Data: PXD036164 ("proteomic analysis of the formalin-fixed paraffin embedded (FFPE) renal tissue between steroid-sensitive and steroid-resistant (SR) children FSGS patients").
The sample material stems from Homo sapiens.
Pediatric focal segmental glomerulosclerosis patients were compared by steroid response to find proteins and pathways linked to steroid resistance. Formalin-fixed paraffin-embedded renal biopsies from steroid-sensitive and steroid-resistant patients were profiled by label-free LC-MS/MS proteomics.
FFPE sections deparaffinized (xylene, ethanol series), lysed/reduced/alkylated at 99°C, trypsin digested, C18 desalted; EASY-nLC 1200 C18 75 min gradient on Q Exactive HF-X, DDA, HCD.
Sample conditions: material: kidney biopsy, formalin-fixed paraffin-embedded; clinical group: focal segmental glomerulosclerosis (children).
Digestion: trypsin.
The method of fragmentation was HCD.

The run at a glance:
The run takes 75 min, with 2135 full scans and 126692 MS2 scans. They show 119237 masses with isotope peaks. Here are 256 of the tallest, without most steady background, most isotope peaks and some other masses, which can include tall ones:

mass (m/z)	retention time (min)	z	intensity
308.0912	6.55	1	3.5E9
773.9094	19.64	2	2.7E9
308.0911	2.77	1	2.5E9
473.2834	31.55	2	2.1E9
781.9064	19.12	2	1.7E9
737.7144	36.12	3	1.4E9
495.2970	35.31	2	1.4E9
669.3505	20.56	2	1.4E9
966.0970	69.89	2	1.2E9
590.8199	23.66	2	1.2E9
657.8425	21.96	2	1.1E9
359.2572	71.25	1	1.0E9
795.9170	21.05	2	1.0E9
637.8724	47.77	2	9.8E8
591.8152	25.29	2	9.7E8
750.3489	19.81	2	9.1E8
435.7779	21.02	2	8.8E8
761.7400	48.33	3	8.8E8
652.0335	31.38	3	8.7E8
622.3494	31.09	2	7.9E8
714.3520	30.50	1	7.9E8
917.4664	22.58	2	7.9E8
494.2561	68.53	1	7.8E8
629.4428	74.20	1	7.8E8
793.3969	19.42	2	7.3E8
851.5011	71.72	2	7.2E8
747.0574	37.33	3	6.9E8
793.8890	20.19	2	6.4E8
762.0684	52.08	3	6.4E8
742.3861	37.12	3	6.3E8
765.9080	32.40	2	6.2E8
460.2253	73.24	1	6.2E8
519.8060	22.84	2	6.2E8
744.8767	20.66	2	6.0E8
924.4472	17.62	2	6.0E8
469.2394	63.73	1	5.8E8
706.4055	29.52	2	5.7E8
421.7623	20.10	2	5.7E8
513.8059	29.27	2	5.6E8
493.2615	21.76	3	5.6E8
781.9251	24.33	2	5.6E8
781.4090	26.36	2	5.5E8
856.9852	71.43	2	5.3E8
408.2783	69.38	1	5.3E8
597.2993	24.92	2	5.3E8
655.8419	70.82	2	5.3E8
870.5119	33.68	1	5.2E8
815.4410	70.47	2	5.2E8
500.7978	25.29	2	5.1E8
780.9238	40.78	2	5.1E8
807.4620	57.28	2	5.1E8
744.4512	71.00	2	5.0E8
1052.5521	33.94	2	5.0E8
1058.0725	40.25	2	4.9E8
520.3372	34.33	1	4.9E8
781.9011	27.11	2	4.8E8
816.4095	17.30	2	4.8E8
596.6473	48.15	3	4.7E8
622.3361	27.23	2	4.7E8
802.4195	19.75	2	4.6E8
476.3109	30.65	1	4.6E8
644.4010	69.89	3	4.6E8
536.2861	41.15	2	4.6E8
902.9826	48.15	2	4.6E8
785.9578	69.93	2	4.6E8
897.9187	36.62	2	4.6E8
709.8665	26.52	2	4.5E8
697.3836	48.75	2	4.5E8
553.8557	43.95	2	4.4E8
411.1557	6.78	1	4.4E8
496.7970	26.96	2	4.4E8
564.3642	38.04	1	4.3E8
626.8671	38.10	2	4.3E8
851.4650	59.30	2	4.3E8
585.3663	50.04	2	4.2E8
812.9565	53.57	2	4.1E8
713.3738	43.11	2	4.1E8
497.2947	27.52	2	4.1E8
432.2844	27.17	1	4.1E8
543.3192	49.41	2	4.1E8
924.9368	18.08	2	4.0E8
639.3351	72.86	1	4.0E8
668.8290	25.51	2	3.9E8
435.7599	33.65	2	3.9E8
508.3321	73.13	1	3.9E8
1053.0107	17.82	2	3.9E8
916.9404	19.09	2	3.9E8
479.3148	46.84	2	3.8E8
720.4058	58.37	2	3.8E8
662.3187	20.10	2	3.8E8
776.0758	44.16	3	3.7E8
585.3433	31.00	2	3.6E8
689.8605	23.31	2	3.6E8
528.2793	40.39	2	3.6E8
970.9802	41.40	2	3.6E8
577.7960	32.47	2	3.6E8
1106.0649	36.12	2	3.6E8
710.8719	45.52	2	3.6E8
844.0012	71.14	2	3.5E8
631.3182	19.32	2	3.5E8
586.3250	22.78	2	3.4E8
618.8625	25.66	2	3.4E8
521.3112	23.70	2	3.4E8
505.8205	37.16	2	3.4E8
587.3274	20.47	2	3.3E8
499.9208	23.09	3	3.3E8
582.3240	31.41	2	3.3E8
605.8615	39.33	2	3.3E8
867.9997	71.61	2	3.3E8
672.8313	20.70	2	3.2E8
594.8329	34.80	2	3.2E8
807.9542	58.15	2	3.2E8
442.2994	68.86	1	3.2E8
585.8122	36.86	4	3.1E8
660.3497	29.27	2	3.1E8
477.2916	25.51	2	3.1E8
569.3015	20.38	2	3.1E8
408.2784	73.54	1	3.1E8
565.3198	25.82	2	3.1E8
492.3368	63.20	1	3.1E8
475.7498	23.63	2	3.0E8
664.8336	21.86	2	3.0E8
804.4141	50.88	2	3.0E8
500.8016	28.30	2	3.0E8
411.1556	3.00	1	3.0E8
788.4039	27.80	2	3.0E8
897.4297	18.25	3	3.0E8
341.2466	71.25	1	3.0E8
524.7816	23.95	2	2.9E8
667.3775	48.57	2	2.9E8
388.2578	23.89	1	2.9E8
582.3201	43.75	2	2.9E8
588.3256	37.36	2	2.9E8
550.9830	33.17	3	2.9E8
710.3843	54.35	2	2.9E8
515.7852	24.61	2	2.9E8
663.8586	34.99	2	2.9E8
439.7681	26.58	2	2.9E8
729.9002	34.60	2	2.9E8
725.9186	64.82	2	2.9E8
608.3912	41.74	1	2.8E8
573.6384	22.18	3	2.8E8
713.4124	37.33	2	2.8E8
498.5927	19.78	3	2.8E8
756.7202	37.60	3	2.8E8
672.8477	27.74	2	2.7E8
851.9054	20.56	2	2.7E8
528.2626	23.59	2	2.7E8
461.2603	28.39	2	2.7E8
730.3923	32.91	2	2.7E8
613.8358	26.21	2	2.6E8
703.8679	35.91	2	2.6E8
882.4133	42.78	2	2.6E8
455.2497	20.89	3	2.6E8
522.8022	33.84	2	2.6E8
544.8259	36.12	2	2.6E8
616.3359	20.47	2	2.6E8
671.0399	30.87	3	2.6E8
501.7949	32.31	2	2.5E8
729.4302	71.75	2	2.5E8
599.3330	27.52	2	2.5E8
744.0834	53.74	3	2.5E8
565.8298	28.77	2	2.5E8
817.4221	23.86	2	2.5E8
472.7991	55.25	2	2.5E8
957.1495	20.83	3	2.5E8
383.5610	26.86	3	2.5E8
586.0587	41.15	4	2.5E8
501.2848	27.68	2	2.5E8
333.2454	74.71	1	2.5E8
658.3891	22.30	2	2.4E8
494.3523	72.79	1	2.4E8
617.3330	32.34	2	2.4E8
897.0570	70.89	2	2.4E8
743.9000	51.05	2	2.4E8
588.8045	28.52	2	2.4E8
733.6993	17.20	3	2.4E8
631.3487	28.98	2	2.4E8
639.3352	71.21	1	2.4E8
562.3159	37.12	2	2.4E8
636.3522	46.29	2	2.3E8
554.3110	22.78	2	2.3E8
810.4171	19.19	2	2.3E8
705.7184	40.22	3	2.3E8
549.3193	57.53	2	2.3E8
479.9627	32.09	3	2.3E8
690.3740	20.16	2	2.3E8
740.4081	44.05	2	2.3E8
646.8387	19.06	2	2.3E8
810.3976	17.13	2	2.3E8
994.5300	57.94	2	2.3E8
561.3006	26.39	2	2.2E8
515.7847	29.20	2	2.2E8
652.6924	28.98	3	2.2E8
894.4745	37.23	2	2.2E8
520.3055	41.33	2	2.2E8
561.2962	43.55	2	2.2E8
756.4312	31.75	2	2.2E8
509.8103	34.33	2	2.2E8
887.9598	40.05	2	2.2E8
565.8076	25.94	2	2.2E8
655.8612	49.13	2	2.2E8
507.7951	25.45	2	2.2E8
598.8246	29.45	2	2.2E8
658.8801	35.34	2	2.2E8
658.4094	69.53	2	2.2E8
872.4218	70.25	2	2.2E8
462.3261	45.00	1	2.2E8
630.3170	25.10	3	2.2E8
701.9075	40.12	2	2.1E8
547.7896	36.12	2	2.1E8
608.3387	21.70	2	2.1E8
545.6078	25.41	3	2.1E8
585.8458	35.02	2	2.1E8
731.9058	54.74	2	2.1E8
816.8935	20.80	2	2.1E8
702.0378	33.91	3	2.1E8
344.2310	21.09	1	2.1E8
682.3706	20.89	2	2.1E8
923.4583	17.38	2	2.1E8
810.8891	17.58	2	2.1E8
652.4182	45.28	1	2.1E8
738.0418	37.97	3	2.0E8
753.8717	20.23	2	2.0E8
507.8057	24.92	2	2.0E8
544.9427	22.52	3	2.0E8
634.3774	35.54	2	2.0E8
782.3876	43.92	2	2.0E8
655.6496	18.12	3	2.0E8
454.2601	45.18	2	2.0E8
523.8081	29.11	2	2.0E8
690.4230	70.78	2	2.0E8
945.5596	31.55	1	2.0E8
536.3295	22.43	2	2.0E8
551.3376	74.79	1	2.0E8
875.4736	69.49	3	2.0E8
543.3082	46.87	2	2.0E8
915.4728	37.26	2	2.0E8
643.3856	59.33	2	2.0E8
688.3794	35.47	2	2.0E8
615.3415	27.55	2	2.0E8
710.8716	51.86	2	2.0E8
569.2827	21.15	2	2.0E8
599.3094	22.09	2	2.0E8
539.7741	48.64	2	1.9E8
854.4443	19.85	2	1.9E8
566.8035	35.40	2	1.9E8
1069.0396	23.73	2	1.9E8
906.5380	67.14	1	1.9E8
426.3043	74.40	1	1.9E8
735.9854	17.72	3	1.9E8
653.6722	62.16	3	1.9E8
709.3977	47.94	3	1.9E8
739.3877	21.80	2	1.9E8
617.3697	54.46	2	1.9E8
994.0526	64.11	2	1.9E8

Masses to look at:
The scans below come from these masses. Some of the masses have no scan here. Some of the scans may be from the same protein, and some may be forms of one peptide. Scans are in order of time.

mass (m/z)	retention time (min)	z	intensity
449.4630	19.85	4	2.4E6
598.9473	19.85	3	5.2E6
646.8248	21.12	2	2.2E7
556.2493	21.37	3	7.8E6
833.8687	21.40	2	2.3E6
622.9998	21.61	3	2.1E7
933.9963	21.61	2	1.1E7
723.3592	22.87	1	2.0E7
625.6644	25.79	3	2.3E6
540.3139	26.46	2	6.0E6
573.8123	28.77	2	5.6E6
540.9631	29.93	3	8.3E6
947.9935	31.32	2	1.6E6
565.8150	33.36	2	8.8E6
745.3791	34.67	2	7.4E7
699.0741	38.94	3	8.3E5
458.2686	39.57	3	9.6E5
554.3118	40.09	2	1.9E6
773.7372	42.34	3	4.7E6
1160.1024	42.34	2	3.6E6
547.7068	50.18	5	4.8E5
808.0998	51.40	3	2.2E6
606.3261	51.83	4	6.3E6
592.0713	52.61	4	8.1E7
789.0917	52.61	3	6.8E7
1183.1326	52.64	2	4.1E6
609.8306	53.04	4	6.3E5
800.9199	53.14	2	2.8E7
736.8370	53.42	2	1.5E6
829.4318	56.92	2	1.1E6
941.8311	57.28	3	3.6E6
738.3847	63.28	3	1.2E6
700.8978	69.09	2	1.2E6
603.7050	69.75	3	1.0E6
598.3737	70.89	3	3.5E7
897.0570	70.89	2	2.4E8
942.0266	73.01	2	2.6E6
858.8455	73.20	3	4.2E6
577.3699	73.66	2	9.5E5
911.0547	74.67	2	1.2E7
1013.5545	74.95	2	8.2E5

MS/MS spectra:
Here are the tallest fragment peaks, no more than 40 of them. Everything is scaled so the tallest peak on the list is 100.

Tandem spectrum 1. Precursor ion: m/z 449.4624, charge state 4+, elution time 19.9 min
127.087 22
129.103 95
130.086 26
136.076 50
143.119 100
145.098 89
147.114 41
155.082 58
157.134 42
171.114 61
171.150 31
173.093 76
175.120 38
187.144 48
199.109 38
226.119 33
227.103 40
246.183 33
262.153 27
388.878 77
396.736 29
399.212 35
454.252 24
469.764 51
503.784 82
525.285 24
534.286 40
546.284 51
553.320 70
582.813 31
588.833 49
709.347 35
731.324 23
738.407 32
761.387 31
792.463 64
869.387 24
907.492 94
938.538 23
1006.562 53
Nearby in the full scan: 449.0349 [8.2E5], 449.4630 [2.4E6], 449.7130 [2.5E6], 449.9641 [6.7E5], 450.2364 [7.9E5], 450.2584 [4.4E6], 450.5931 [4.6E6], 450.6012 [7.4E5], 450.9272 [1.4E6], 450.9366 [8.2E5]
Peak assignments:
mz,ion
175.12,y1
262.15,y2
399.21,y3
546.28,y4
709.35,y5
869.39,y6
136.08,imm Y
Sequence: KLPEEEAEC[Carbamidomethyl]YFHSR
Match probability: 90%
From: Pyridoxine-5'-phosphate oxidase (PNPO, Q9NVS9)

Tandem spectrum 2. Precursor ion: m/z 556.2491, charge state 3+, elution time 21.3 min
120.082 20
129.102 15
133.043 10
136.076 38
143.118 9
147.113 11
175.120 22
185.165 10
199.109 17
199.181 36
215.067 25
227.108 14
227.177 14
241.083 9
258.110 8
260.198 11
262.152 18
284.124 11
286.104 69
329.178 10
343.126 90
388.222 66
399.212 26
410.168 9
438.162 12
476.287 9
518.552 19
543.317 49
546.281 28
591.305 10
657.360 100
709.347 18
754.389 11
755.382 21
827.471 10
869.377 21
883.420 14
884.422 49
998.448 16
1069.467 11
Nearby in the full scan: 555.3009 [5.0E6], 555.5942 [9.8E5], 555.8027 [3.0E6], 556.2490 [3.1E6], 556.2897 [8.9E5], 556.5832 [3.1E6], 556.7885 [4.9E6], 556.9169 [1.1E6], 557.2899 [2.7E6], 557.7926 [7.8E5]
Relative to scan 1, the neutral mass is about 128.10 Da lighter. Shared peaks include that scan's y1, y2, y3, y4, y5 and y6.
Peak assignments:
mz,ion
175.12,y1
262.15,y2
399.21,y3
546.28,y4
709.35,y5
869.38,y6
1069.47,y8
518.55,y12+++
120.08,imm F
133.04,imm C(cam)
136.08,imm Y
Sequence: LPEEEAEC[Carbamidomethyl]YFHSR
Match probability: 99%
From: Pyridoxine-5'-phosphate oxidase (PNPO, Q9NVS9)

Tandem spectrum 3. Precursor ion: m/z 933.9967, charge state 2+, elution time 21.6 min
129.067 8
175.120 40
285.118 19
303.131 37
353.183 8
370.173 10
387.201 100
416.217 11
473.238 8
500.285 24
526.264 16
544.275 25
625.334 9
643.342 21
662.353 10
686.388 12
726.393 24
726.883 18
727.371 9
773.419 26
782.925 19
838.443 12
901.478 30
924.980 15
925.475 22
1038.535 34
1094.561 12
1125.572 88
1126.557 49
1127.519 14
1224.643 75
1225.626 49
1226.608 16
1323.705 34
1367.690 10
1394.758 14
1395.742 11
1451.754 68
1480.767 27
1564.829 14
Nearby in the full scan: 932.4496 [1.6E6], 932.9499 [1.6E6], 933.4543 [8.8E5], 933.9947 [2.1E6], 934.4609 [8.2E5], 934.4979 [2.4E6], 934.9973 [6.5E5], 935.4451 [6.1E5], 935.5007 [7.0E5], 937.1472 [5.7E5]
Peak assignments:
mz,ion
175.12,y1
387.20,y3
500.29,y4
686.39,y6
773.42,y7
901.48,y8
1038.54,y9
1125.57,y10
1224.64,y11
1323.71,y12
662.35,y12++
1394.76,y13
1451.75,y14
726.39,y14++
1564.83,y15
782.93,y15++
303.13,b3
416.22,b4
473.24,b5
544.28,b6
643.34,b7
1094.56,b11
1367.69,b14
1480.77,b15
370.17,y3-NH3
838.44,y16-NH3++
285.12,b3-H2O
526.26,b6-H2O
625.33,b7-H2O
924.98,prec-H2O++
925.48,prec-NH3++
129.07,internal GA
Sequence: SSQIGAVVSHQSSVIPDR
Match probability: 99%
From: Pyridoxine-5'-phosphate oxidase (PNPO, Q9NVS9)

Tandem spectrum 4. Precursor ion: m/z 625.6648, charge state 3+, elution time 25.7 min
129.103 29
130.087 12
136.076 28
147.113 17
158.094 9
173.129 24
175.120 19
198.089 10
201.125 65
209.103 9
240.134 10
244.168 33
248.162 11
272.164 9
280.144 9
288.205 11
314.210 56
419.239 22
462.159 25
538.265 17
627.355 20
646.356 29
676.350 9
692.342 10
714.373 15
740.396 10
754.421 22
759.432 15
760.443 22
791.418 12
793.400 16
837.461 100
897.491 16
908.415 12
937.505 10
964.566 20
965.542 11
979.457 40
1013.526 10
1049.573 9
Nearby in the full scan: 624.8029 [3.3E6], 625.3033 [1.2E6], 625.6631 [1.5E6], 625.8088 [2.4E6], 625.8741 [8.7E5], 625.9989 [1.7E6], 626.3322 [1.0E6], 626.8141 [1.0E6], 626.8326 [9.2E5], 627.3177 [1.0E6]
Peak assignments:
mz,ion
147.11,y1
248.16,y2
627.36,y5
714.37,y6
1013.53,y9
538.27,b5
692.34,b7
791.42,b8
129.10,y1-H2O
130.09,y1-NH3
201.13,a2
272.16,a3
Sequence: DIAHTPGVAADLSHIETK
Match probability: 90%
From: Malate dehydrogenase, mitochondrial (MDH2, P40926)

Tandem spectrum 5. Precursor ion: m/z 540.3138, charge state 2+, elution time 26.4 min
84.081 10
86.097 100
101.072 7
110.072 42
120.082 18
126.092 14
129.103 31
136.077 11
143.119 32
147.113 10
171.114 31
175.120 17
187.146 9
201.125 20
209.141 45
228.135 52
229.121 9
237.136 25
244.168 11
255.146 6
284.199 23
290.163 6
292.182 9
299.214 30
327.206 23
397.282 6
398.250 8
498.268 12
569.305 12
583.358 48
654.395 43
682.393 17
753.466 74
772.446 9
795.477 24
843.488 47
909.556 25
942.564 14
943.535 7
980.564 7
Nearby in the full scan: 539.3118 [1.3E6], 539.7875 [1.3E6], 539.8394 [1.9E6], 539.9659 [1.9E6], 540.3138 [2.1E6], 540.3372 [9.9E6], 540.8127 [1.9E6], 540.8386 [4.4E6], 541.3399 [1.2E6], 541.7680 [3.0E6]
Peak assignments:
mz,ion
175.12,y1
772.45,y7
843.49,y8
942.56,y9
237.14,b2
290.16,b3-H2O
209.14,a2
86.10,imm L/I
110.07,imm H
Sequence: HVAGLWAGLR
Match probability: 90%
From: EMILIN-1 (EMILIN1, Q9Y6C2)
Looks chimeric with: VAGVVAPTLPR [z=2] - b2 171.11, b3 228.14, b4 327.21, y5 583.36, y6 654.40, y7 753.47, y9 909.56

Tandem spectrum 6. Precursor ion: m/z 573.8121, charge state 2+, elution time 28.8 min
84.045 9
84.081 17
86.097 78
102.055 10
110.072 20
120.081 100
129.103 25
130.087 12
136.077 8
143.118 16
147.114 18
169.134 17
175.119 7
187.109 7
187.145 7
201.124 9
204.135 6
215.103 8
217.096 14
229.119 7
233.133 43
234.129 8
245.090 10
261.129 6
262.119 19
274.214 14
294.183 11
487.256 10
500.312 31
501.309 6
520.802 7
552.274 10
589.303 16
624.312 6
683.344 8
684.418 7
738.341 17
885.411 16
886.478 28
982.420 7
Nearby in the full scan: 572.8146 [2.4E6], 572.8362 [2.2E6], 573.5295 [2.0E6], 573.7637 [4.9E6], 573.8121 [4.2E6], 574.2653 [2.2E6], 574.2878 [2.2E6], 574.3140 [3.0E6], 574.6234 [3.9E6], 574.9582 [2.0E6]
Peak assignments: nothing assigned
Sequence: no reliable match

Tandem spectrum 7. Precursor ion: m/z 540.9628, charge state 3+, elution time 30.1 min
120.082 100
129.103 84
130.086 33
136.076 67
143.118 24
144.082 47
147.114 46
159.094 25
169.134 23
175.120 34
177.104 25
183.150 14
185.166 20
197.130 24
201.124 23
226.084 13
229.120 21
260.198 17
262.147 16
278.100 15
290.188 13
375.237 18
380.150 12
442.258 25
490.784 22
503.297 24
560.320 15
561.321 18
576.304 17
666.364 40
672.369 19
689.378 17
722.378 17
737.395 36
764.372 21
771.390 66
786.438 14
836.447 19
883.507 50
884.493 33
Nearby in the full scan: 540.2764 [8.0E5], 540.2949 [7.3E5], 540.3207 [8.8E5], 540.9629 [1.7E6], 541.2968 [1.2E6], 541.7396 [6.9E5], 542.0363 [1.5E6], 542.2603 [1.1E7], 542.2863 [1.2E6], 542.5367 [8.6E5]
Peak assignments:
mz,ion
175.12,y1
262.15,y2
375.24,y3
503.30,y4
666.36,y5
737.40,y6
442.26,b4
771.39,b7
136.08,imm Y
Sequence: KLEAAE[Methyl]DIAYQLSR
Match probability: 25%
Other contenders: KLE[Methyl]AAEDIAYQLSR (confidence 25%); KLEAAED[Methyl]IAYQLSR (confidence 20%); K[Methyl]LEAAEDIAYQLSR (confidence 15%)
Positional isomers that this scan does not fully resolve.
From: Prohibitin 1 (PHB1, P35232)

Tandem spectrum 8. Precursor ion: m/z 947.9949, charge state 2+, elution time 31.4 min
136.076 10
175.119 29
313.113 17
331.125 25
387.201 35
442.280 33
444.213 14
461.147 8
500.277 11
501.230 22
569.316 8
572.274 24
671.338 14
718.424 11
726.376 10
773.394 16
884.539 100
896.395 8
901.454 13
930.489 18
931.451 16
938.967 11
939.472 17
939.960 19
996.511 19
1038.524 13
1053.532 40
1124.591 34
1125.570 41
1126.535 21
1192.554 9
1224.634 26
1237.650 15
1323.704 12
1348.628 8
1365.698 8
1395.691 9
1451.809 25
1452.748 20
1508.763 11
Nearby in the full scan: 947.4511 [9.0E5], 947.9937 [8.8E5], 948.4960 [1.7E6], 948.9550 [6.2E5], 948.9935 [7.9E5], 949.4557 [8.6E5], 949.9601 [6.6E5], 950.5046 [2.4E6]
Against scan 3, this peptide measures about 28.00 Da heavier. Recurring here: that scan's y1, y3, y4, y9, y10, y11, y12 and y14++. Moved by the same mass: that scan's b3 to 331.13, b4 to 444.21, b5 to 501.23, b6 to 572.27, b7 to 671.34.
Peak assignments:
mz,ion
175.12,y1
387.20,y3
500.28,y4
1038.52,y9
1125.57,y10
1224.63,y11
1323.70,y12
726.38,y14++
331.13,b3
444.21,b4
501.23,b5
572.27,b6
671.34,b7
1395.69,b14
1508.76,b15
313.11,b3-H2O
1192.55,b12-NH3
938.97,prec-H2O++
939.47,prec-NH3++
Sequence: [Formyl]-SSQIGAVVSHQSSVIPDR
Match probability: 85%
From: Pyridoxine-5'-phosphate oxidase (PNPO, Q9NVS9)

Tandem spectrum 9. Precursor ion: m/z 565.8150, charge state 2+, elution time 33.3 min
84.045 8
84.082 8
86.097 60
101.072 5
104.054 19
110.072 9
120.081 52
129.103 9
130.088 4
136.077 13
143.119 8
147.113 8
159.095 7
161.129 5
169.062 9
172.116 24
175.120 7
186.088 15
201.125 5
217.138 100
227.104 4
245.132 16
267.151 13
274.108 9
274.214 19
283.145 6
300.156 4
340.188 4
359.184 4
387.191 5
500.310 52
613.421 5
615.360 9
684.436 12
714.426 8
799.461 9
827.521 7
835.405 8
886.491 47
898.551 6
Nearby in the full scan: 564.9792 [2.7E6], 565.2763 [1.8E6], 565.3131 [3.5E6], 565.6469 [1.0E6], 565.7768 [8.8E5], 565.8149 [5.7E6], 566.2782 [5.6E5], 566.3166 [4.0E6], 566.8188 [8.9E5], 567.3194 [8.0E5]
Peak assignments:
mz,ion
161.13,y1
274.21,y2
500.31,y4
684.44,y6
799.46,y7
886.49,y8
245.13,b2
143.12,y1-H2O
217.14,a2
201.13,internal IS
227.10,internal PE
300.16,internal DAI
340.19,internal IPE
387.19,internal ISDA
84.05,imm E-H2O
86.10,imm L/I
104.05,imm M
Sequence: MISDAIPELK[Methyl]
Match probability: 40%
Other contenders: MISDAIPE[Methyl]LK (confidence 25%)
Positional isomers that this scan does not fully resolve.
From: Malate dehydrogenase, mitochondrial (MDH2, P40926), if the peptide is right

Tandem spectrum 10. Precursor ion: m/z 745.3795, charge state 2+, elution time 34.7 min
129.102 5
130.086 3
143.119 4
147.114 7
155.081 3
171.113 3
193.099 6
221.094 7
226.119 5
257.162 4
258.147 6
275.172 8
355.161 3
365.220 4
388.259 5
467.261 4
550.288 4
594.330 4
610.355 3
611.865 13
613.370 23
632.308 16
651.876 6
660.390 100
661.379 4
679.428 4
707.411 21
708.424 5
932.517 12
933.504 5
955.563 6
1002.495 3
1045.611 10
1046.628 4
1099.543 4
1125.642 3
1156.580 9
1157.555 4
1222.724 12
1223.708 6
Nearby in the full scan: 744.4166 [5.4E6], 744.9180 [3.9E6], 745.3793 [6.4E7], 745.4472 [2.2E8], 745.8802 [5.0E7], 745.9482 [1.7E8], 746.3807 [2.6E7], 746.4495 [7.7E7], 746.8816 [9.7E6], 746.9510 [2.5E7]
Peak assignments:
mz,ion
147.11,y1
632.31,y5
1002.50,y8
1099.54,y9
550.29,y9++
1156.58,y10
221.09,b2
129.10,y1-H2O
130.09,y1-NH3
193.10,a2
Sequence: GYLGPEQLPDC[Carbamidomethyl]LK
Match probability: 99%
From: Malate dehydrogenase, mitochondrial (MDH2, P40926)

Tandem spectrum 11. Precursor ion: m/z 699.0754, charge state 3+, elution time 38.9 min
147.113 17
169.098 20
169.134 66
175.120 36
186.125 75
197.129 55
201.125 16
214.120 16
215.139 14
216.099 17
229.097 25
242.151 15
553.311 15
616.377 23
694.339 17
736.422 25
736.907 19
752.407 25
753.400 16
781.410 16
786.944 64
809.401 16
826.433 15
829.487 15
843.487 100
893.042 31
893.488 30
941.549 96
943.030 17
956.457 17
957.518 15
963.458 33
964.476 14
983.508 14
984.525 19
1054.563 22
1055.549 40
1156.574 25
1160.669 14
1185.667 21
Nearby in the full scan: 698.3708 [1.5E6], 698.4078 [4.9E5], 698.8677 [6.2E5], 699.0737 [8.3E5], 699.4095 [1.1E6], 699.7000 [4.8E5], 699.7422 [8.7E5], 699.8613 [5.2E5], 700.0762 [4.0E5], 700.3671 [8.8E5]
Peak assignments:
mz,ion
175.12,y1
616.38,y5
829.49,y7
1185.67,y10
736.42,y13++
786.94,y14++
843.49,y15++
941.55,y17++
214.12,b2
186.13,a2
169.13,internal VP-CO
197.13,internal VP
215.14,internal IT
242.15,internal LQ
Sequence: NVPVITGSK[Methyl]DLQNVNITLR
Match probability: 35%
From: Prohibitin 1 (PHB1, P35232), if the peptide is right

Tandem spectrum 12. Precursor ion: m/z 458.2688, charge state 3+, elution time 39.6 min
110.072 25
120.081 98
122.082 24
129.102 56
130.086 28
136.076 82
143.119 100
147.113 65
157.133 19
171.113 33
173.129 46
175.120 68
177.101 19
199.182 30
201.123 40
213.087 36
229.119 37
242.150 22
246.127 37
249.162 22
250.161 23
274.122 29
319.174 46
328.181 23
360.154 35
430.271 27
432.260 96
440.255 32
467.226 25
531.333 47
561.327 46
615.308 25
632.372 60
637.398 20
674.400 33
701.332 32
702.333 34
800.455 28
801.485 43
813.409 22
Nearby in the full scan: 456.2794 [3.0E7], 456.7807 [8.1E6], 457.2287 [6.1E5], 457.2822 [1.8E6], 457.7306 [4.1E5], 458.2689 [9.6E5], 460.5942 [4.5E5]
Peak assignments:
mz,ion
175.12,y1
319.17,y3
432.26,y4
531.33,y5
632.37,y6
229.12,b2
328.18,b3
800.46,y8-H2O
201.12,a2
Sequence: LDVVAGSVTVLSGR
Match probability: 99%
From: EMILIN-1 (EMILIN1, Q9Y6C2)

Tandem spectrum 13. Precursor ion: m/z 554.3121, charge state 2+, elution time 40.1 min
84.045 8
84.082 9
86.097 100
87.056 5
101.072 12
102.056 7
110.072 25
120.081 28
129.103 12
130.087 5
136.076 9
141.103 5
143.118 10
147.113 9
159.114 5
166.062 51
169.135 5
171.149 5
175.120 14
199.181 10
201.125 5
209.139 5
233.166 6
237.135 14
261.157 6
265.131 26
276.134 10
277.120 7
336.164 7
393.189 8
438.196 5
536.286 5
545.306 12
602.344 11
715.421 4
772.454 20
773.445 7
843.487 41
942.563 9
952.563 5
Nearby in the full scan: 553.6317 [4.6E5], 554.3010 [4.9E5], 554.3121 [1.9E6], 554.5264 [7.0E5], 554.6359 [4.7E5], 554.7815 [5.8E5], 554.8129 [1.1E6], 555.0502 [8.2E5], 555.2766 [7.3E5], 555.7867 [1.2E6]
Against scan 5, the neutral mass is about 28.00 Da heavier. Recurring here: that scan's y1, y7, y8 and y9. Shifted by that mass: scan 5's b2 to 265.13.
Peak assignments:
mz,ion
175.12,y1
602.34,y5
715.42,y6
772.45,y7
843.49,y8
942.56,y9
166.06,b1
265.13,b2
336.16,b3
393.19,b4
237.14,a2
545.31,prec-H2O++
86.10,imm L/I
110.07,imm H
Sequence: [Formyl]-HVAGLWAGLR
Match probability: 90%
From: EMILIN-1 (EMILIN1, Q9Y6C2)

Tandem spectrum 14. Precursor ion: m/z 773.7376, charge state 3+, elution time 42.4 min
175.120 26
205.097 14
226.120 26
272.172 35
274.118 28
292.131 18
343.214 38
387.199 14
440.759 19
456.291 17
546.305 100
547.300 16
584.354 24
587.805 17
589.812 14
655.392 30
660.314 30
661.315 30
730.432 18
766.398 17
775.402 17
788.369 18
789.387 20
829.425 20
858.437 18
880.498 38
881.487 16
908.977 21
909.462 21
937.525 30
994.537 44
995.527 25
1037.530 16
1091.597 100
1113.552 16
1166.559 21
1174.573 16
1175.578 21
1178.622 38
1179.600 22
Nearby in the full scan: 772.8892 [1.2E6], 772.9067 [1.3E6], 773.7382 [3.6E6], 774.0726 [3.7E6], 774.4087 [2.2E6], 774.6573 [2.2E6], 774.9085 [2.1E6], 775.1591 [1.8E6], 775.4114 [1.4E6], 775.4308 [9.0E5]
Peak assignments:
mz,ion
175.12,y1
272.17,y2
343.21,y3
456.29,y4
584.35,y5
655.39,y6
880.50,y8
440.76,y8++
937.53,y9
994.54,y10
1091.60,y11
546.31,y11++
1178.62,y12
589.81,y12++
205.10,b2
292.13,b3
274.12,b3-H2O
387.20,b4-H2O
226.12,internal PQ
Sequence: GFSLYTGSSGALSPGGPQAQIAPR
Match probability: 99%
From: EMILIN-1 (EMILIN1, Q9Y6C2)

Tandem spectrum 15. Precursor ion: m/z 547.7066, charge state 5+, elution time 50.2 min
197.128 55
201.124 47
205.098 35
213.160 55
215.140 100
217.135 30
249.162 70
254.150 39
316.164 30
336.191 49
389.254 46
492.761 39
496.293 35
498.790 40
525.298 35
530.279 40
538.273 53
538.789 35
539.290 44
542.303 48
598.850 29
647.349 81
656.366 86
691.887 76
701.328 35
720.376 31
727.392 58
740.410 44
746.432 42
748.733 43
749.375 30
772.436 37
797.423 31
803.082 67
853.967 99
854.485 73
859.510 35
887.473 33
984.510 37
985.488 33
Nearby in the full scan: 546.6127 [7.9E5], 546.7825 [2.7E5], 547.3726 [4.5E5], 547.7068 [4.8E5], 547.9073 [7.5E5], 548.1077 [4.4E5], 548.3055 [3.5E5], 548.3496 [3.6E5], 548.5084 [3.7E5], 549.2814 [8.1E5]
Peak assignments:
mz,ion
746.43,y7
859.51,y8
498.79,y9++
542.30,y10++
598.85,y11++
656.37,y12++
691.89,y13++
727.39,y14++
853.97,y17++
748.73,y22+++
803.08,y23+++
215.14,b2
647.35,y12-H2O++
197.13,b2-H2O
772.44,b7-H2O
Sequence: LTLYDIAHTPGVAADLSHIETKAAVK
Match probability: 90%
From: Malate dehydrogenase, mitochondrial (MDH2, P40926)

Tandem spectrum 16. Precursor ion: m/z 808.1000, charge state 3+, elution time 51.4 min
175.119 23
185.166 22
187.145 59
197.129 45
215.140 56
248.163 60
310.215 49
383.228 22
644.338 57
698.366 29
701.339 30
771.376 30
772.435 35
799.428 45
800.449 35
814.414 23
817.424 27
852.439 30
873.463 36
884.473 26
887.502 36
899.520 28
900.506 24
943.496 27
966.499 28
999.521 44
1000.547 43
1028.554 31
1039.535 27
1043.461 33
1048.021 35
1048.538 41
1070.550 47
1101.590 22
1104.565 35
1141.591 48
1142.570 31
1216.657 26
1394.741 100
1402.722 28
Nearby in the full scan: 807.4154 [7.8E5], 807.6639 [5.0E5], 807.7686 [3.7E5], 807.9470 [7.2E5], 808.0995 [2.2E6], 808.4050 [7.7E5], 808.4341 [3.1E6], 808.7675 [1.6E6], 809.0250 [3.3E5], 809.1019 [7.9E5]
Peak assignments:
mz,ion
248.16,y2
884.47,y7
999.52,y8
1070.55,y9
1141.59,y10
1394.74,y13
852.44,y16++
966.50,y18++
1048.02,y19++
1104.57,y20++
215.14,b2
1028.55,b9
197.13,b2-H2O
310.22,b3-H2O
772.44,b7-H2O
817.42,b16-H2O++
187.15,a2
1000.55,a9
Sequence: LTLYDIAHTPGVAADLSH[Carbamidomethyl]IETK
Match probability: 35%
From: Malate dehydrogenase, mitochondrial (MDH2, P40926), if the peptide is right

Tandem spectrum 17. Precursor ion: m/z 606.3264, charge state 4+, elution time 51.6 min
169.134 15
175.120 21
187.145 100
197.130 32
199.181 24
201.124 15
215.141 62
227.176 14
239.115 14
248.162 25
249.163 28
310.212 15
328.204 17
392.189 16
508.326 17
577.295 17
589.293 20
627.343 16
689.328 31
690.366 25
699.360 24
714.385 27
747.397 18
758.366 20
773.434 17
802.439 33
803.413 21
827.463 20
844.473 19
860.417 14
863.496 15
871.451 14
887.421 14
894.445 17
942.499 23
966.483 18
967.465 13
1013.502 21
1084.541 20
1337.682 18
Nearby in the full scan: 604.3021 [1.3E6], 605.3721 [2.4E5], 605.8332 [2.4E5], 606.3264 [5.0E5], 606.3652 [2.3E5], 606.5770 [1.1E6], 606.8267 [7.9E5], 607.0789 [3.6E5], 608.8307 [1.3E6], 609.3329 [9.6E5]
Peak assignments: nothing assigned
Sequence: no peptide assigned

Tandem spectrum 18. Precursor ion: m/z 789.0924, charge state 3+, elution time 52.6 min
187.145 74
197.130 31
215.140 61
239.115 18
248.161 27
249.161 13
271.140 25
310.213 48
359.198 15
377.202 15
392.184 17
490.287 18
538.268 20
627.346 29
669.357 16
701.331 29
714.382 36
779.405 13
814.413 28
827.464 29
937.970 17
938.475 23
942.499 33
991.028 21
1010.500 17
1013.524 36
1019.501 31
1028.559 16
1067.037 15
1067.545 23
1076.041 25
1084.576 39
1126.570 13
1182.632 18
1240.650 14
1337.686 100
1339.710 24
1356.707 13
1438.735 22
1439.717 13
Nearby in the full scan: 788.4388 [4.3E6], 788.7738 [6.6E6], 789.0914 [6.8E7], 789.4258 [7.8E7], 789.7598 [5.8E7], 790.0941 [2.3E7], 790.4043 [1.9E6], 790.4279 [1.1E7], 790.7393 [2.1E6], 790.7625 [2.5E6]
Compared with scan 4, the neutral mass is about 490.28 Da heavier. Shared peaks include scan 4's y2, y5, y6 and y9. Moved by the same mass: scan 4's b5 to 1028.56 (b9 here), b7 to 1182.63 (b11 here).
Peak assignments:
mz,ion
248.16,y2
377.20,y3
490.29,y4
627.35,y5
714.38,y6
827.46,y7
942.50,y8
1013.52,y9
1084.58,y10
1240.65,y12
1337.69,y13
669.36,y13++
1438.74,y14
937.97,y18++
1019.50,y19++
1076.04,y20++
1126.57,y21++
215.14,b2
1028.56,b9
1182.63,b11
938.48,b18++
359.20,y3-H2O
1067.55,y10-NH3
779.41,y15-H2O++
1010.50,y19-H2O++
1067.04,y20-H2O++
197.13,b2-H2O
310.21,b3-H2O
187.15,a2
239.12,internal HT
392.18,internal LYD
Sequence: LTLYDIAHTPGVAADLSHIETK
Match probability: 99%
From: Malate dehydrogenase, mitochondrial (MDH2, P40926)

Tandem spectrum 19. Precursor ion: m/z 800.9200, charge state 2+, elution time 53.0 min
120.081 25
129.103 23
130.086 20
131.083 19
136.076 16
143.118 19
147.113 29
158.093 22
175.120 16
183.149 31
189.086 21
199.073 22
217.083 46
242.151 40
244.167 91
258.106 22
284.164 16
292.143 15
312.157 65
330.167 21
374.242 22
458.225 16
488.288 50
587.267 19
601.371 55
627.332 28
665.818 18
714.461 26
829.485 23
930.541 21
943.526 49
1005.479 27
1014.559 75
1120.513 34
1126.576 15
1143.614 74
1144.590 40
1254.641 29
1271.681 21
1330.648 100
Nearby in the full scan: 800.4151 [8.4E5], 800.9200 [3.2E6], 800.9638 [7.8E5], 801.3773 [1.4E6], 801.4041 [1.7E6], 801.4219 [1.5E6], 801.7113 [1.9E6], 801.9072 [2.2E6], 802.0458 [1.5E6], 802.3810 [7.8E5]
Peak assignments:
mz,ion
147.11,y1
374.24,y3
488.29,y4
601.37,y5
714.46,y6
829.49,y7
943.53,y8
1014.56,y9
1143.61,y10
1271.68,y11
217.08,b2
330.17,b3
458.23,b4
587.27,b5
129.10,y1-H2O
130.09,y1-NH3
1126.58,y10-NH3
1254.64,y11-NH3
627.33,y11-H2O++
199.07,b2-H2O
312.16,b3-H2O
189.09,a2
242.15,internal LQ
Sequence: DTLQEANDILNNLK
Match probability: 99%
From: Laminin subunit gamma-1 (LAMC1, P11047)

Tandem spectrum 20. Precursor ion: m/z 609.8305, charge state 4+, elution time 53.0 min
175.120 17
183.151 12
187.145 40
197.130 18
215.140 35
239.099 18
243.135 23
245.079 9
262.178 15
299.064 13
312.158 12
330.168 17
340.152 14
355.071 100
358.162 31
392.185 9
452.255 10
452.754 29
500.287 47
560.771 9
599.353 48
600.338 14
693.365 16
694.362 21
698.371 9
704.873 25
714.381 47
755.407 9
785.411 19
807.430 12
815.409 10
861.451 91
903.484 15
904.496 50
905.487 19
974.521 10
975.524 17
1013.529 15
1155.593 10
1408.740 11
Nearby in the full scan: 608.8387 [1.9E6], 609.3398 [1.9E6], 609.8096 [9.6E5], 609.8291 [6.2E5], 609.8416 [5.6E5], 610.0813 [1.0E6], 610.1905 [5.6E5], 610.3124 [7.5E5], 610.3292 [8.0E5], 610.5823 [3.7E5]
Against scan 18, the neutral mass is about 71.04 Da heavier. Recurring here: scan 18's b2. Shifted by that mass: scan 18's y5 to 698.37 (y6 here), y6 to 785.41 (y7 here), y8 to 1013.53 (y9 here), y10 to 1155.59 (y11 here), y13 to 1408.74 (y14 here).
Peak assignments:
mz,ion
698.37,y6
785.41,y7
1013.53,y9
1155.59,y11
1408.74,y14
704.87,y14++
755.41,y15++
215.14,b2
815.41,y16-NH3++
197.13,b2-H2O
187.15,a2
Sequence: LTLYDIAHTPGVAADLSHIETKA
Match probability: 90%
From: Malate dehydrogenase, mitochondrial (MDH2, P40926)

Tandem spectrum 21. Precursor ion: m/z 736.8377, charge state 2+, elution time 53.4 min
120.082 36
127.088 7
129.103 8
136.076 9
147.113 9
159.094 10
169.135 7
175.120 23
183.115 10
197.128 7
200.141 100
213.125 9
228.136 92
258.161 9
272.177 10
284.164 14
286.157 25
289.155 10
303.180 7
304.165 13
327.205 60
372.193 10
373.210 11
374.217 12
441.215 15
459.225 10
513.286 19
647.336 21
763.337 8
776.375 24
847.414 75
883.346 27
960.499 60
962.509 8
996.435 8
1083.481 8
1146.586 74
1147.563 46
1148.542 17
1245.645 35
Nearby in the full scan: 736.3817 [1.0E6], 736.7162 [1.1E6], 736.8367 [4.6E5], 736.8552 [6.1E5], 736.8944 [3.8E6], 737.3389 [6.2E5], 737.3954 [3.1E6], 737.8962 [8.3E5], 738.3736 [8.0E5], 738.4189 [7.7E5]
Peak assignments:
mz,ion
175.12,y1
304.17,y2
883.35,y7
996.44,y8
289.16,b2
647.34,b6
776.38,b7
372.19,b3-H2O
459.23,b4-H2O
120.08,imm F
136.08,imm Y
Sequence: [Formyl]-IFTSIGEDYDER
Match probability: 90%
From: Prohibitin 1 (PHB1, P35232)

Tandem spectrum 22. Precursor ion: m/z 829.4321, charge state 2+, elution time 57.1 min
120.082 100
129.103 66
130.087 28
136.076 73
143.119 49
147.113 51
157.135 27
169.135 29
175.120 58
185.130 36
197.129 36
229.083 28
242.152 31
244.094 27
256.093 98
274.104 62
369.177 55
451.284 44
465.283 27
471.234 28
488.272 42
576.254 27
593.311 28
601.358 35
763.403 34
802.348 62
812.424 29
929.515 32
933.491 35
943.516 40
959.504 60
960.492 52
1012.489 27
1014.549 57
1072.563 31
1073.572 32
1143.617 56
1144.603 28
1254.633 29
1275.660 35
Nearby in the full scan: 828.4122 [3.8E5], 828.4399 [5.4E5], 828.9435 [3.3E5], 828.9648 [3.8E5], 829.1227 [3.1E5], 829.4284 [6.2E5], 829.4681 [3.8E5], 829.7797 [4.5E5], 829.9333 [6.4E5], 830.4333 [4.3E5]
Peak assignments:
mz,ion
147.11,y1
601.36,y5
943.52,y8
1014.55,y9
1143.62,y10
274.10,b2
129.10,y1-H2O
130.09,y1-NH3
1254.63,y11-NH3
256.09,b2-H2O
369.18,b3-H2O
Sequence: [Carbamidomethyl]-DTLQEANDILNNLK
Match probability: 25%
Other contenders: D[Carbamidomethyl]TLQEANDILNNLK (confidence 10%)
Positional isomers that this scan does not fully resolve.
From: Laminin subunit gamma-1 (LAMC1, P11047), if the peptide is right

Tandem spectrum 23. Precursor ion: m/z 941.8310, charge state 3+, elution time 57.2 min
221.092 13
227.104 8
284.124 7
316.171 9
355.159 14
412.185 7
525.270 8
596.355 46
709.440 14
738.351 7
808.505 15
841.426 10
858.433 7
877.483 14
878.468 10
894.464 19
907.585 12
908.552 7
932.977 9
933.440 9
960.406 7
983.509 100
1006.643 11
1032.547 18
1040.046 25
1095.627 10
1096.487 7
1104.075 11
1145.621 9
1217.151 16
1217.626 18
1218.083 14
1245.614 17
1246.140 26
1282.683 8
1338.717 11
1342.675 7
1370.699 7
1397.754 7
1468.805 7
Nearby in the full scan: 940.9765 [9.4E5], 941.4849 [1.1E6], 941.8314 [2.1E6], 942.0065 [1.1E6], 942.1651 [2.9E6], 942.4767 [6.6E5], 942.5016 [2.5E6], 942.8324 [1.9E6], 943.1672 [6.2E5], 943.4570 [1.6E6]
Peak assignments:
mz,ion
596.36,y6
709.44,y7
808.51,y8
907.59,y9
1006.64,y10
1338.72,y13
877.48,y16++
983.51,y18++
1040.05,y19++
1104.08,y20++
1217.15,y22++
221.09,b2
858.43,b8
316.17,b3-H2O
841.43,b8-NH3
227.10,internal PE
284.12,internal GPE
355.16,internal PEQ
412.19,internal GPEQ
Sequence: GYLGPEQLPDC[Carbamidomethyl]LK[Methyl]GC[Carbamidomethyl]DVVVIPAGVPR
Match probability: 35%
From: Malate dehydrogenase, mitochondrial (MDH2, P40926), if the peptide is right

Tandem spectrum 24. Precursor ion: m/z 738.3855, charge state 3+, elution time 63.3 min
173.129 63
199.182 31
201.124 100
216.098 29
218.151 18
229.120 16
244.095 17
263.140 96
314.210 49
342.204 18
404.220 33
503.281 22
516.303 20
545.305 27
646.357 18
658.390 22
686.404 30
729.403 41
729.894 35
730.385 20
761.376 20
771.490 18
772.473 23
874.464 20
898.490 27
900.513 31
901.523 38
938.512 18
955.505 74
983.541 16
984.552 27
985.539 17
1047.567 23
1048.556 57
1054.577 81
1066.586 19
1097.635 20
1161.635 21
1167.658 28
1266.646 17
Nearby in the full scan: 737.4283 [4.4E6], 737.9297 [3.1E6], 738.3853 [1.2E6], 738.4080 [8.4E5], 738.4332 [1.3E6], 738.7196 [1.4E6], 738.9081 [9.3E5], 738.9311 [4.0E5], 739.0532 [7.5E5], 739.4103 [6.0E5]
Peak assignments: nothing assigned
Sequence: no reliable match

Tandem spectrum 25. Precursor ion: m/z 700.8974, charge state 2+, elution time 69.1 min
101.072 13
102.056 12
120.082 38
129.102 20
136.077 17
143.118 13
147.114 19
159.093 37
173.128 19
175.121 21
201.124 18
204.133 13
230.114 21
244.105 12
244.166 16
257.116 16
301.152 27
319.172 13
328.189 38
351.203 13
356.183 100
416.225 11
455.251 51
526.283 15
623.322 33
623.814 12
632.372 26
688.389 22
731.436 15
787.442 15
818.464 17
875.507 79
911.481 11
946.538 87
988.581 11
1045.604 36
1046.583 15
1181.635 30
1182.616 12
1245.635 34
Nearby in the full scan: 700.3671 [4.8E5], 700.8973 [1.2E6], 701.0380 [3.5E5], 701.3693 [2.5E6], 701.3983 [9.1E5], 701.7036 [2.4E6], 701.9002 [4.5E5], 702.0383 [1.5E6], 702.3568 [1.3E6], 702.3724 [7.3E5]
Relative to scan 12, this peptide measures about 28.00 Da heavier. Shared peaks include scan 12's y1, y3 and y6. Moved by the same mass: scan 12's b2 to 257.12, b3 to 356.18.
Peak assignments:
mz,ion
175.12,y1
319.17,y3
632.37,y6
731.44,y7
818.46,y8
875.51,y9
946.54,y10
1045.60,y11
257.12,b2
356.18,b3
455.25,b4
526.28,b5
328.19,a3
173.13,internal VT-CO
201.12,internal VT
Sequence: [Formyl]-LDVVAGSVTVLSGR
Match probability: 90%
From: EMILIN-1 (EMILIN1, Q9Y6C2)

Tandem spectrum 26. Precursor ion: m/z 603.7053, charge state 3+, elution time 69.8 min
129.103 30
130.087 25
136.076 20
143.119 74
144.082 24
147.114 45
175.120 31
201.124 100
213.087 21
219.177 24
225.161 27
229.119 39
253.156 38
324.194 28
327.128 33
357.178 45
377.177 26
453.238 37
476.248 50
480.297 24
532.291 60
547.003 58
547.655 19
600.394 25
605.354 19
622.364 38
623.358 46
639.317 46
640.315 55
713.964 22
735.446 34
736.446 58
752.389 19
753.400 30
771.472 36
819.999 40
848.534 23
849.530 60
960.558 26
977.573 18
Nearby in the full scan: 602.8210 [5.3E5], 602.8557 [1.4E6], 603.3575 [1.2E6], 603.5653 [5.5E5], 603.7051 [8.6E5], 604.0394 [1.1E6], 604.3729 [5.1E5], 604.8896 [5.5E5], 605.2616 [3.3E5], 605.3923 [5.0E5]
Peak assignments:
mz,ion
147.11,y1
600.39,y11++
713.96,y13++
771.47,y14++
820.00,y15++
547.00,y15+++
129.10,y1-H2O
130.09,y1-NH3
143.12,a2
Sequence: GLPDNISSVLNK[Methyl]LVVVK
Match probability: 35%
From: UTP--glucose-1-phosphate uridylyltransferase (UGP2, Q16851), if the peptide is right

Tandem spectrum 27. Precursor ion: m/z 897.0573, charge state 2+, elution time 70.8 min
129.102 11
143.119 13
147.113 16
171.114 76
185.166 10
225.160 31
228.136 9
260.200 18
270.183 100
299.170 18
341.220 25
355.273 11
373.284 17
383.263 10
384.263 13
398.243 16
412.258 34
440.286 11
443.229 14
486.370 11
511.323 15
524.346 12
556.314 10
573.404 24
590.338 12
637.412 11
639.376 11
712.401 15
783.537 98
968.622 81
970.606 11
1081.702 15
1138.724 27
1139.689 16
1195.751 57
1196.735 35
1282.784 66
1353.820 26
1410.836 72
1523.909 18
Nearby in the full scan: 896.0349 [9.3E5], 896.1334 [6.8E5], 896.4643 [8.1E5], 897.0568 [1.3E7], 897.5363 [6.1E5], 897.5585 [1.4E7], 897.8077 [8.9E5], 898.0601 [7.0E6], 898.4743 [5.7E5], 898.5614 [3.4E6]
Peak assignments:
mz,ion
147.11,y1
260.20,y2
373.28,y3
486.37,y4
573.40,y5
783.54,y7
968.62,y9
1081.70,y10
1138.72,y11
1195.75,y12
1282.78,y13
1353.82,y14
1410.84,y15
1523.91,y16
171.11,b2
270.18,b3
383.26,b4
440.29,b5
511.32,b6
712.40,b9
129.10,y1-H2O
355.27,y3-H2O
143.12,a2
228.14,internal GGI
299.17,internal IGQ
341.22,internal AVLG
524.35,internal PLSLL
Sequence: VAVLGASGGIGQPLSLLLK
Match probability: 99%
From: Malate dehydrogenase, mitochondrial (MDH2, P40926)

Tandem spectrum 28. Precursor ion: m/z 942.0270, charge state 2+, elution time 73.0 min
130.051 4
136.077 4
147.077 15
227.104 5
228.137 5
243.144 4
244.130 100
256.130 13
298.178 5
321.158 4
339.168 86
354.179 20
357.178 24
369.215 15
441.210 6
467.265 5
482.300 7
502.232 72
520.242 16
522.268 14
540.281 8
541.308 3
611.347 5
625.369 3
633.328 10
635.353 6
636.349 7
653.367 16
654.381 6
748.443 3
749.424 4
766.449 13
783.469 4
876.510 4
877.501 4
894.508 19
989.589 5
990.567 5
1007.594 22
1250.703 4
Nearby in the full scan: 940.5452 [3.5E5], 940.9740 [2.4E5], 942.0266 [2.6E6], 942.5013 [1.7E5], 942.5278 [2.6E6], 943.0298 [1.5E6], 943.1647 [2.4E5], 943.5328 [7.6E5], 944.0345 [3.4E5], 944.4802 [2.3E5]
Peak assignments:
mz,ion
147.08,y1
244.13,y2
256.13,b2
357.18,b3
520.24,b4
633.33,b5
130.05,y1-NH3
227.10,y2-NH3
467.27,y4-H2O
1007.59,y9-H2O
339.17,b3-H2O
502.23,b4-H2O
228.14,a2
354.18,internal PAGQ
441.21,internal PAGQS
540.28,internal PAGQSV
136.08,imm Y
Sequence: [Formyl]-NITYLPAGQSVLLQLPQ
Match probability: 40%
From: Prohibitin 1 (PHB1, P35232), if the peptide is right

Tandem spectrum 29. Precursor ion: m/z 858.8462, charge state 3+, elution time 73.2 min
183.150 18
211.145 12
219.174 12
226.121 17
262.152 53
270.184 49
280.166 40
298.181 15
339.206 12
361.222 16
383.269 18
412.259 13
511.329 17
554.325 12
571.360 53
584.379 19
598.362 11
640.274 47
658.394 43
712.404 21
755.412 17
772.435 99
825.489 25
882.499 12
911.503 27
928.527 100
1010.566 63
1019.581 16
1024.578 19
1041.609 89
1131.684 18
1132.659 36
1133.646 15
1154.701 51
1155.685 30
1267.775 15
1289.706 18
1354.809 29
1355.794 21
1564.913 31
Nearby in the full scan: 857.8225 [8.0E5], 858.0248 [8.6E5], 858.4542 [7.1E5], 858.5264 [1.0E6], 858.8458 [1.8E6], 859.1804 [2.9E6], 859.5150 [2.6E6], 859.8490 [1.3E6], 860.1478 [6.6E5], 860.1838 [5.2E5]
Against scan 27, this peptide measures about 781.42 Da heavier. The peaks in common include that scan's b3, b4, b6 and b9. Moved by the same mass: that scan's y1 to 928.53 (y8 here), y2 to 1041.61 (y9 here), y3 to 1154.70 (y10 here), y4 to 1267.78 (y11 here), y5 to 1354.81 (y12 here).
Peak assignments:
mz,ion
262.15,y2
361.22,y3
571.36,y5
658.39,y6
772.44,y7
928.53,y8
1041.61,y9
1154.70,y10
1267.78,y11
1354.81,y12
270.18,b3
383.27,b4
511.33,b6
598.36,b7
712.40,b9
825.49,b10
882.50,b11
1010.57,b12
554.33,y5-NH3
755.41,y7-NH3
911.50,y8-NH3
1024.58,y9-NH3
1289.71,b15-H2O
183.15,internal PL-CO
211.15,internal PL
226.12,internal QP
339.21,internal QPL
Sequence: VAVLGASGGIGQPLSLLLK[Formyl]NSPLVSR
Match probability: 90%
From: Malate dehydrogenase, mitochondrial (MDH2, P40926)

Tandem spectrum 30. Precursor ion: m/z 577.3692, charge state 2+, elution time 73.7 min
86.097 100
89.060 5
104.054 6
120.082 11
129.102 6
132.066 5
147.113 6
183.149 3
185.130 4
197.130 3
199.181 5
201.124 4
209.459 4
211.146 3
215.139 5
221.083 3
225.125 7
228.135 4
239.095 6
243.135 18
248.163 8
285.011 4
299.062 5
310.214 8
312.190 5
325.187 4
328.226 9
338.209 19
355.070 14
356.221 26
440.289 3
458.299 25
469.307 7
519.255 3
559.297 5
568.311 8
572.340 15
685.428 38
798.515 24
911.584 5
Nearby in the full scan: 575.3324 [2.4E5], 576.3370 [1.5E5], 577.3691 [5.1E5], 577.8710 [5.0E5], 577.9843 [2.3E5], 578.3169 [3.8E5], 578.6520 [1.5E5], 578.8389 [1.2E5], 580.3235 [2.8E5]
Peak assignments:
mz,ion
147.11,y1
248.16,y2
458.30,y4
572.34,y5
685.43,y6
798.52,y7
911.58,y8
243.14,b2
356.22,b3
469.31,b4
129.10,y1-H2O
440.29,y4-H2O
225.13,b2-H2O
338.21,b3-H2O
215.14,a2
328.23,a3
183.15,internal PL-CO
211.15,internal PL
228.14,internal LN
325.19,internal LNP
86.10,imm L/I
Sequence: [Formyl]-LTLILNPLTK
Match probability: 85%
From: NADH-ubiquinone oxidoreductase chain 4 (MT-ND4, P03905)

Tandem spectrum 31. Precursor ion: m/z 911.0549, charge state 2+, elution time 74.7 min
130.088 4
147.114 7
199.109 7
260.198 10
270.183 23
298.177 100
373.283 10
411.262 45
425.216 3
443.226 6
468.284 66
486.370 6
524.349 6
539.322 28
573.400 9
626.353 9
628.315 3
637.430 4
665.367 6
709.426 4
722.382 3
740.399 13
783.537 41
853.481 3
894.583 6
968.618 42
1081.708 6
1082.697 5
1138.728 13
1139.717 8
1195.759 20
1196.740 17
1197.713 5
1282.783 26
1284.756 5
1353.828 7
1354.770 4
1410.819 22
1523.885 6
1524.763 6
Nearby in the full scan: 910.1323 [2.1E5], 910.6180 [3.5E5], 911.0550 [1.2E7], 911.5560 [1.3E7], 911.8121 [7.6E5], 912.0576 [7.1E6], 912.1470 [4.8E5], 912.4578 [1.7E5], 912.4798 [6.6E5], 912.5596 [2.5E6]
Against scan 27, the neutral mass is about 28.00 Da heavier. Recurring here: scan 27's y5, y7, y9, y10, y11, y12, y13 and y14. Shifted by that mass: that scan's b2 to 199.11, b3 to 298.18, b4 to 411.26, b5 to 468.28, b6 to 539.32.
Peak assignments:
mz,ion
147.11,y1
260.20,y2
373.28,y3
486.37,y4
573.40,y5
783.54,y7
968.62,y9
1081.71,y10
1138.73,y11
1195.76,y12
1282.78,y13
1353.83,y14
199.11,b2
298.18,b3
411.26,b4
468.28,b5
539.32,b6
626.35,b7
740.40,b9
853.48,b10
130.09,y1-NH3
665.37,b8-H2O
722.38,b9-H2O
270.18,a3
524.35,internal PLSLL
637.43,internal PLSLLL
Sequence: [Formyl]-VAVLGASGGIGQPLSLLLK
Match probability: 90%
From: Malate dehydrogenase, mitochondrial (MDH2, P40926)

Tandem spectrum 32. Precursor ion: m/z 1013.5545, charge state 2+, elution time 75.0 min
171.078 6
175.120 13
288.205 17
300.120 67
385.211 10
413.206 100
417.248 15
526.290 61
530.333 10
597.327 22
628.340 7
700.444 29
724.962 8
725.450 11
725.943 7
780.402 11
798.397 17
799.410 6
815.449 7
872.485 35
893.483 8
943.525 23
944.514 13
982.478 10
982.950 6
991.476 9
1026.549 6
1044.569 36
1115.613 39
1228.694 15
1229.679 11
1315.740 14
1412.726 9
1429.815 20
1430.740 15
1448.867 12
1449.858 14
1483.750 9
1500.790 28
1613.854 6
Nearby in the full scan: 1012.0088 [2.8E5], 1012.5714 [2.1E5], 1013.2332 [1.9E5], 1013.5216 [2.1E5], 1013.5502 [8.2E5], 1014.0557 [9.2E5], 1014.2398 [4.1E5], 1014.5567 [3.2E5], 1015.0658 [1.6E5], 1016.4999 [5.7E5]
Peak assignments:
mz,ion
175.12,y1
288.21,y2
417.25,y3
530.33,y4
700.44,y6
872.49,y8
943.53,y9
1044.57,y10
1115.61,y11
1228.69,y12
1315.74,y13
1500.79,y15
171.08,b2
300.12,b3
413.21,b4
526.29,b5
597.33,b6
798.40,b8
1026.55,y10-H2O
1412.73,y14-NH3
780.40,b8-H2O
893.48,b9-H2O
385.21,a4
Sequence: [Formyl]-AAELIANSLATAGDGLIELR
Match probability: 90%
From: Prohibitin 1 (PHB1, P35232)

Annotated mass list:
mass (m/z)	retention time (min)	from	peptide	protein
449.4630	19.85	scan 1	KLPEEEAEC[Carbamidomethyl]YFHSR	PNPO
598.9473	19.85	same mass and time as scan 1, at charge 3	KLPEEEAEC[Carbamidomethyl]YFHSR	PNPO
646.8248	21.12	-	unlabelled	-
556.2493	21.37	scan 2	LPEEEAEC[Carbamidomethyl]YFHSR	PNPO
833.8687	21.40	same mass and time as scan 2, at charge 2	LPEEEAEC[Carbamidomethyl]YFHSR	PNPO
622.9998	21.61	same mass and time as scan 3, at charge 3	SSQIGAVVSHQSSVIPDR	PNPO
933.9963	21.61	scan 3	SSQIGAVVSHQSSVIPDR	PNPO
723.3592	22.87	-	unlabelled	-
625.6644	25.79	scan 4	DIAHTPGVAADLSHIETK	MDH2
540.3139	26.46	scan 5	HVAGLWAGLR	EMILIN1
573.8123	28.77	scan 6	unlabelled	-
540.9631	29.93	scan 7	KLEAAE[Methyl]DIAYQLSR (site uncertain)	PHB1
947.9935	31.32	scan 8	[Formyl]-SSQIGAVVSHQSSVIPDR	PNPO
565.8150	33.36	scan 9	MISDAIPELK[Methyl] (only a guess)	MDH2, if the peptide is right
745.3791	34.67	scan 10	GYLGPEQLPDC[Carbamidomethyl]LK	MDH2
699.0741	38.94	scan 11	NVPVITGSK[Methyl]DLQNVNITLR (only a guess)	PHB1, if the peptide is right
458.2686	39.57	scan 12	LDVVAGSVTVLSGR	EMILIN1
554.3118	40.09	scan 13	[Formyl]-HVAGLWAGLR	EMILIN1
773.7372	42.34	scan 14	GFSLYTGSSGALSPGGPQAQIAPR	EMILIN1
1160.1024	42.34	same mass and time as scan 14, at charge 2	GFSLYTGSSGALSPGGPQAQIAPR	EMILIN1
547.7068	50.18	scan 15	LTLYDIAHTPGVAADLSHIETKAAVK	MDH2
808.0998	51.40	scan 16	LTLYDIAHTPGVAADLSH[Carbamidomethyl]IETK (only a guess)	MDH2, if the peptide is right
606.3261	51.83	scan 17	unlabelled	-
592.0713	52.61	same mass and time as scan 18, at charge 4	LTLYDIAHTPGVAADLSHIETK	MDH2
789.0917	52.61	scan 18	LTLYDIAHTPGVAADLSHIETK	MDH2
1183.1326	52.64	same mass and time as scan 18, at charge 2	LTLYDIAHTPGVAADLSHIETK	MDH2
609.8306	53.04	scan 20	LTLYDIAHTPGVAADLSHIETKA	MDH2
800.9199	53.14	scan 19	DTLQEANDILNNLK	LAMC1
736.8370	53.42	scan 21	[Formyl]-IFTSIGEDYDER	PHB1
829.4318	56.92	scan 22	[Carbamidomethyl]-DTLQEANDILNNLK (only a guess)	LAMC1, if the peptide is right
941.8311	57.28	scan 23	GYLGPEQLPDC[Carbamidomethyl]LK[Methyl]GC[Carbamidomethyl]DVVVIPAGVPR (only a guess)	MDH2, if the peptide is right
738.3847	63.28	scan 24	unlabelled	-
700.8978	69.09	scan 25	[Formyl]-LDVVAGSVTVLSGR	EMILIN1
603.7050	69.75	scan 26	GLPDNISSVLNK[Methyl]LVVVK (only a guess)	UGP2, if the peptide is right
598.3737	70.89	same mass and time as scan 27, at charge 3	VAVLGASGGIGQPLSLLLK	MDH2
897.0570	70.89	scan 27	VAVLGASGGIGQPLSLLLK	MDH2
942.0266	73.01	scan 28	[Formyl]-NITYLPAGQSVLLQLPQ (only a guess)	PHB1, if the peptide is right
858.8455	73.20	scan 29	VAVLGASGGIGQPLSLLLK[Formyl]NSPLVSR	MDH2
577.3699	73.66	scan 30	[Formyl]-LTLILNPLTK	MT-ND4
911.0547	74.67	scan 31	[Formyl]-VAVLGASGGIGQPLSLLLK	MDH2
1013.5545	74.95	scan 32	[Formyl]-AAELIANSLATAGDGLIELR	PHB1

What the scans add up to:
- Scans 1, 2, 3 and 8: 3 peptides of Pyridoxine-5'-phosphate oxidase (PNPO, Q9NVS9). These scans cover residues 148-161 and 164-181 of its 261 residues.
- Scans 4, 10, 15, 18, 20, 27, 29 and 31: 7 peptides of Malate dehydrogenase, mitochondrial (MDH2, P40926). These scans cover residues 27-91 of its 338 residues. Scans 9, 16 and 23 may belong here too.
- Scans 5, 12, 13, 14 and 25: 3 peptides of EMILIN-1 (EMILIN1, Q9Y6C2). These scans cover residues 28-51, 369-382 and 754-763 of its 1016 residues.
- Scans 7, 21 and 32: 3 peptides of Prohibitin 1 (PHB1, P35232). These scans cover residues 106-117 and 220-253 of its 272 residues. Scans 11 and 28 may belong here too.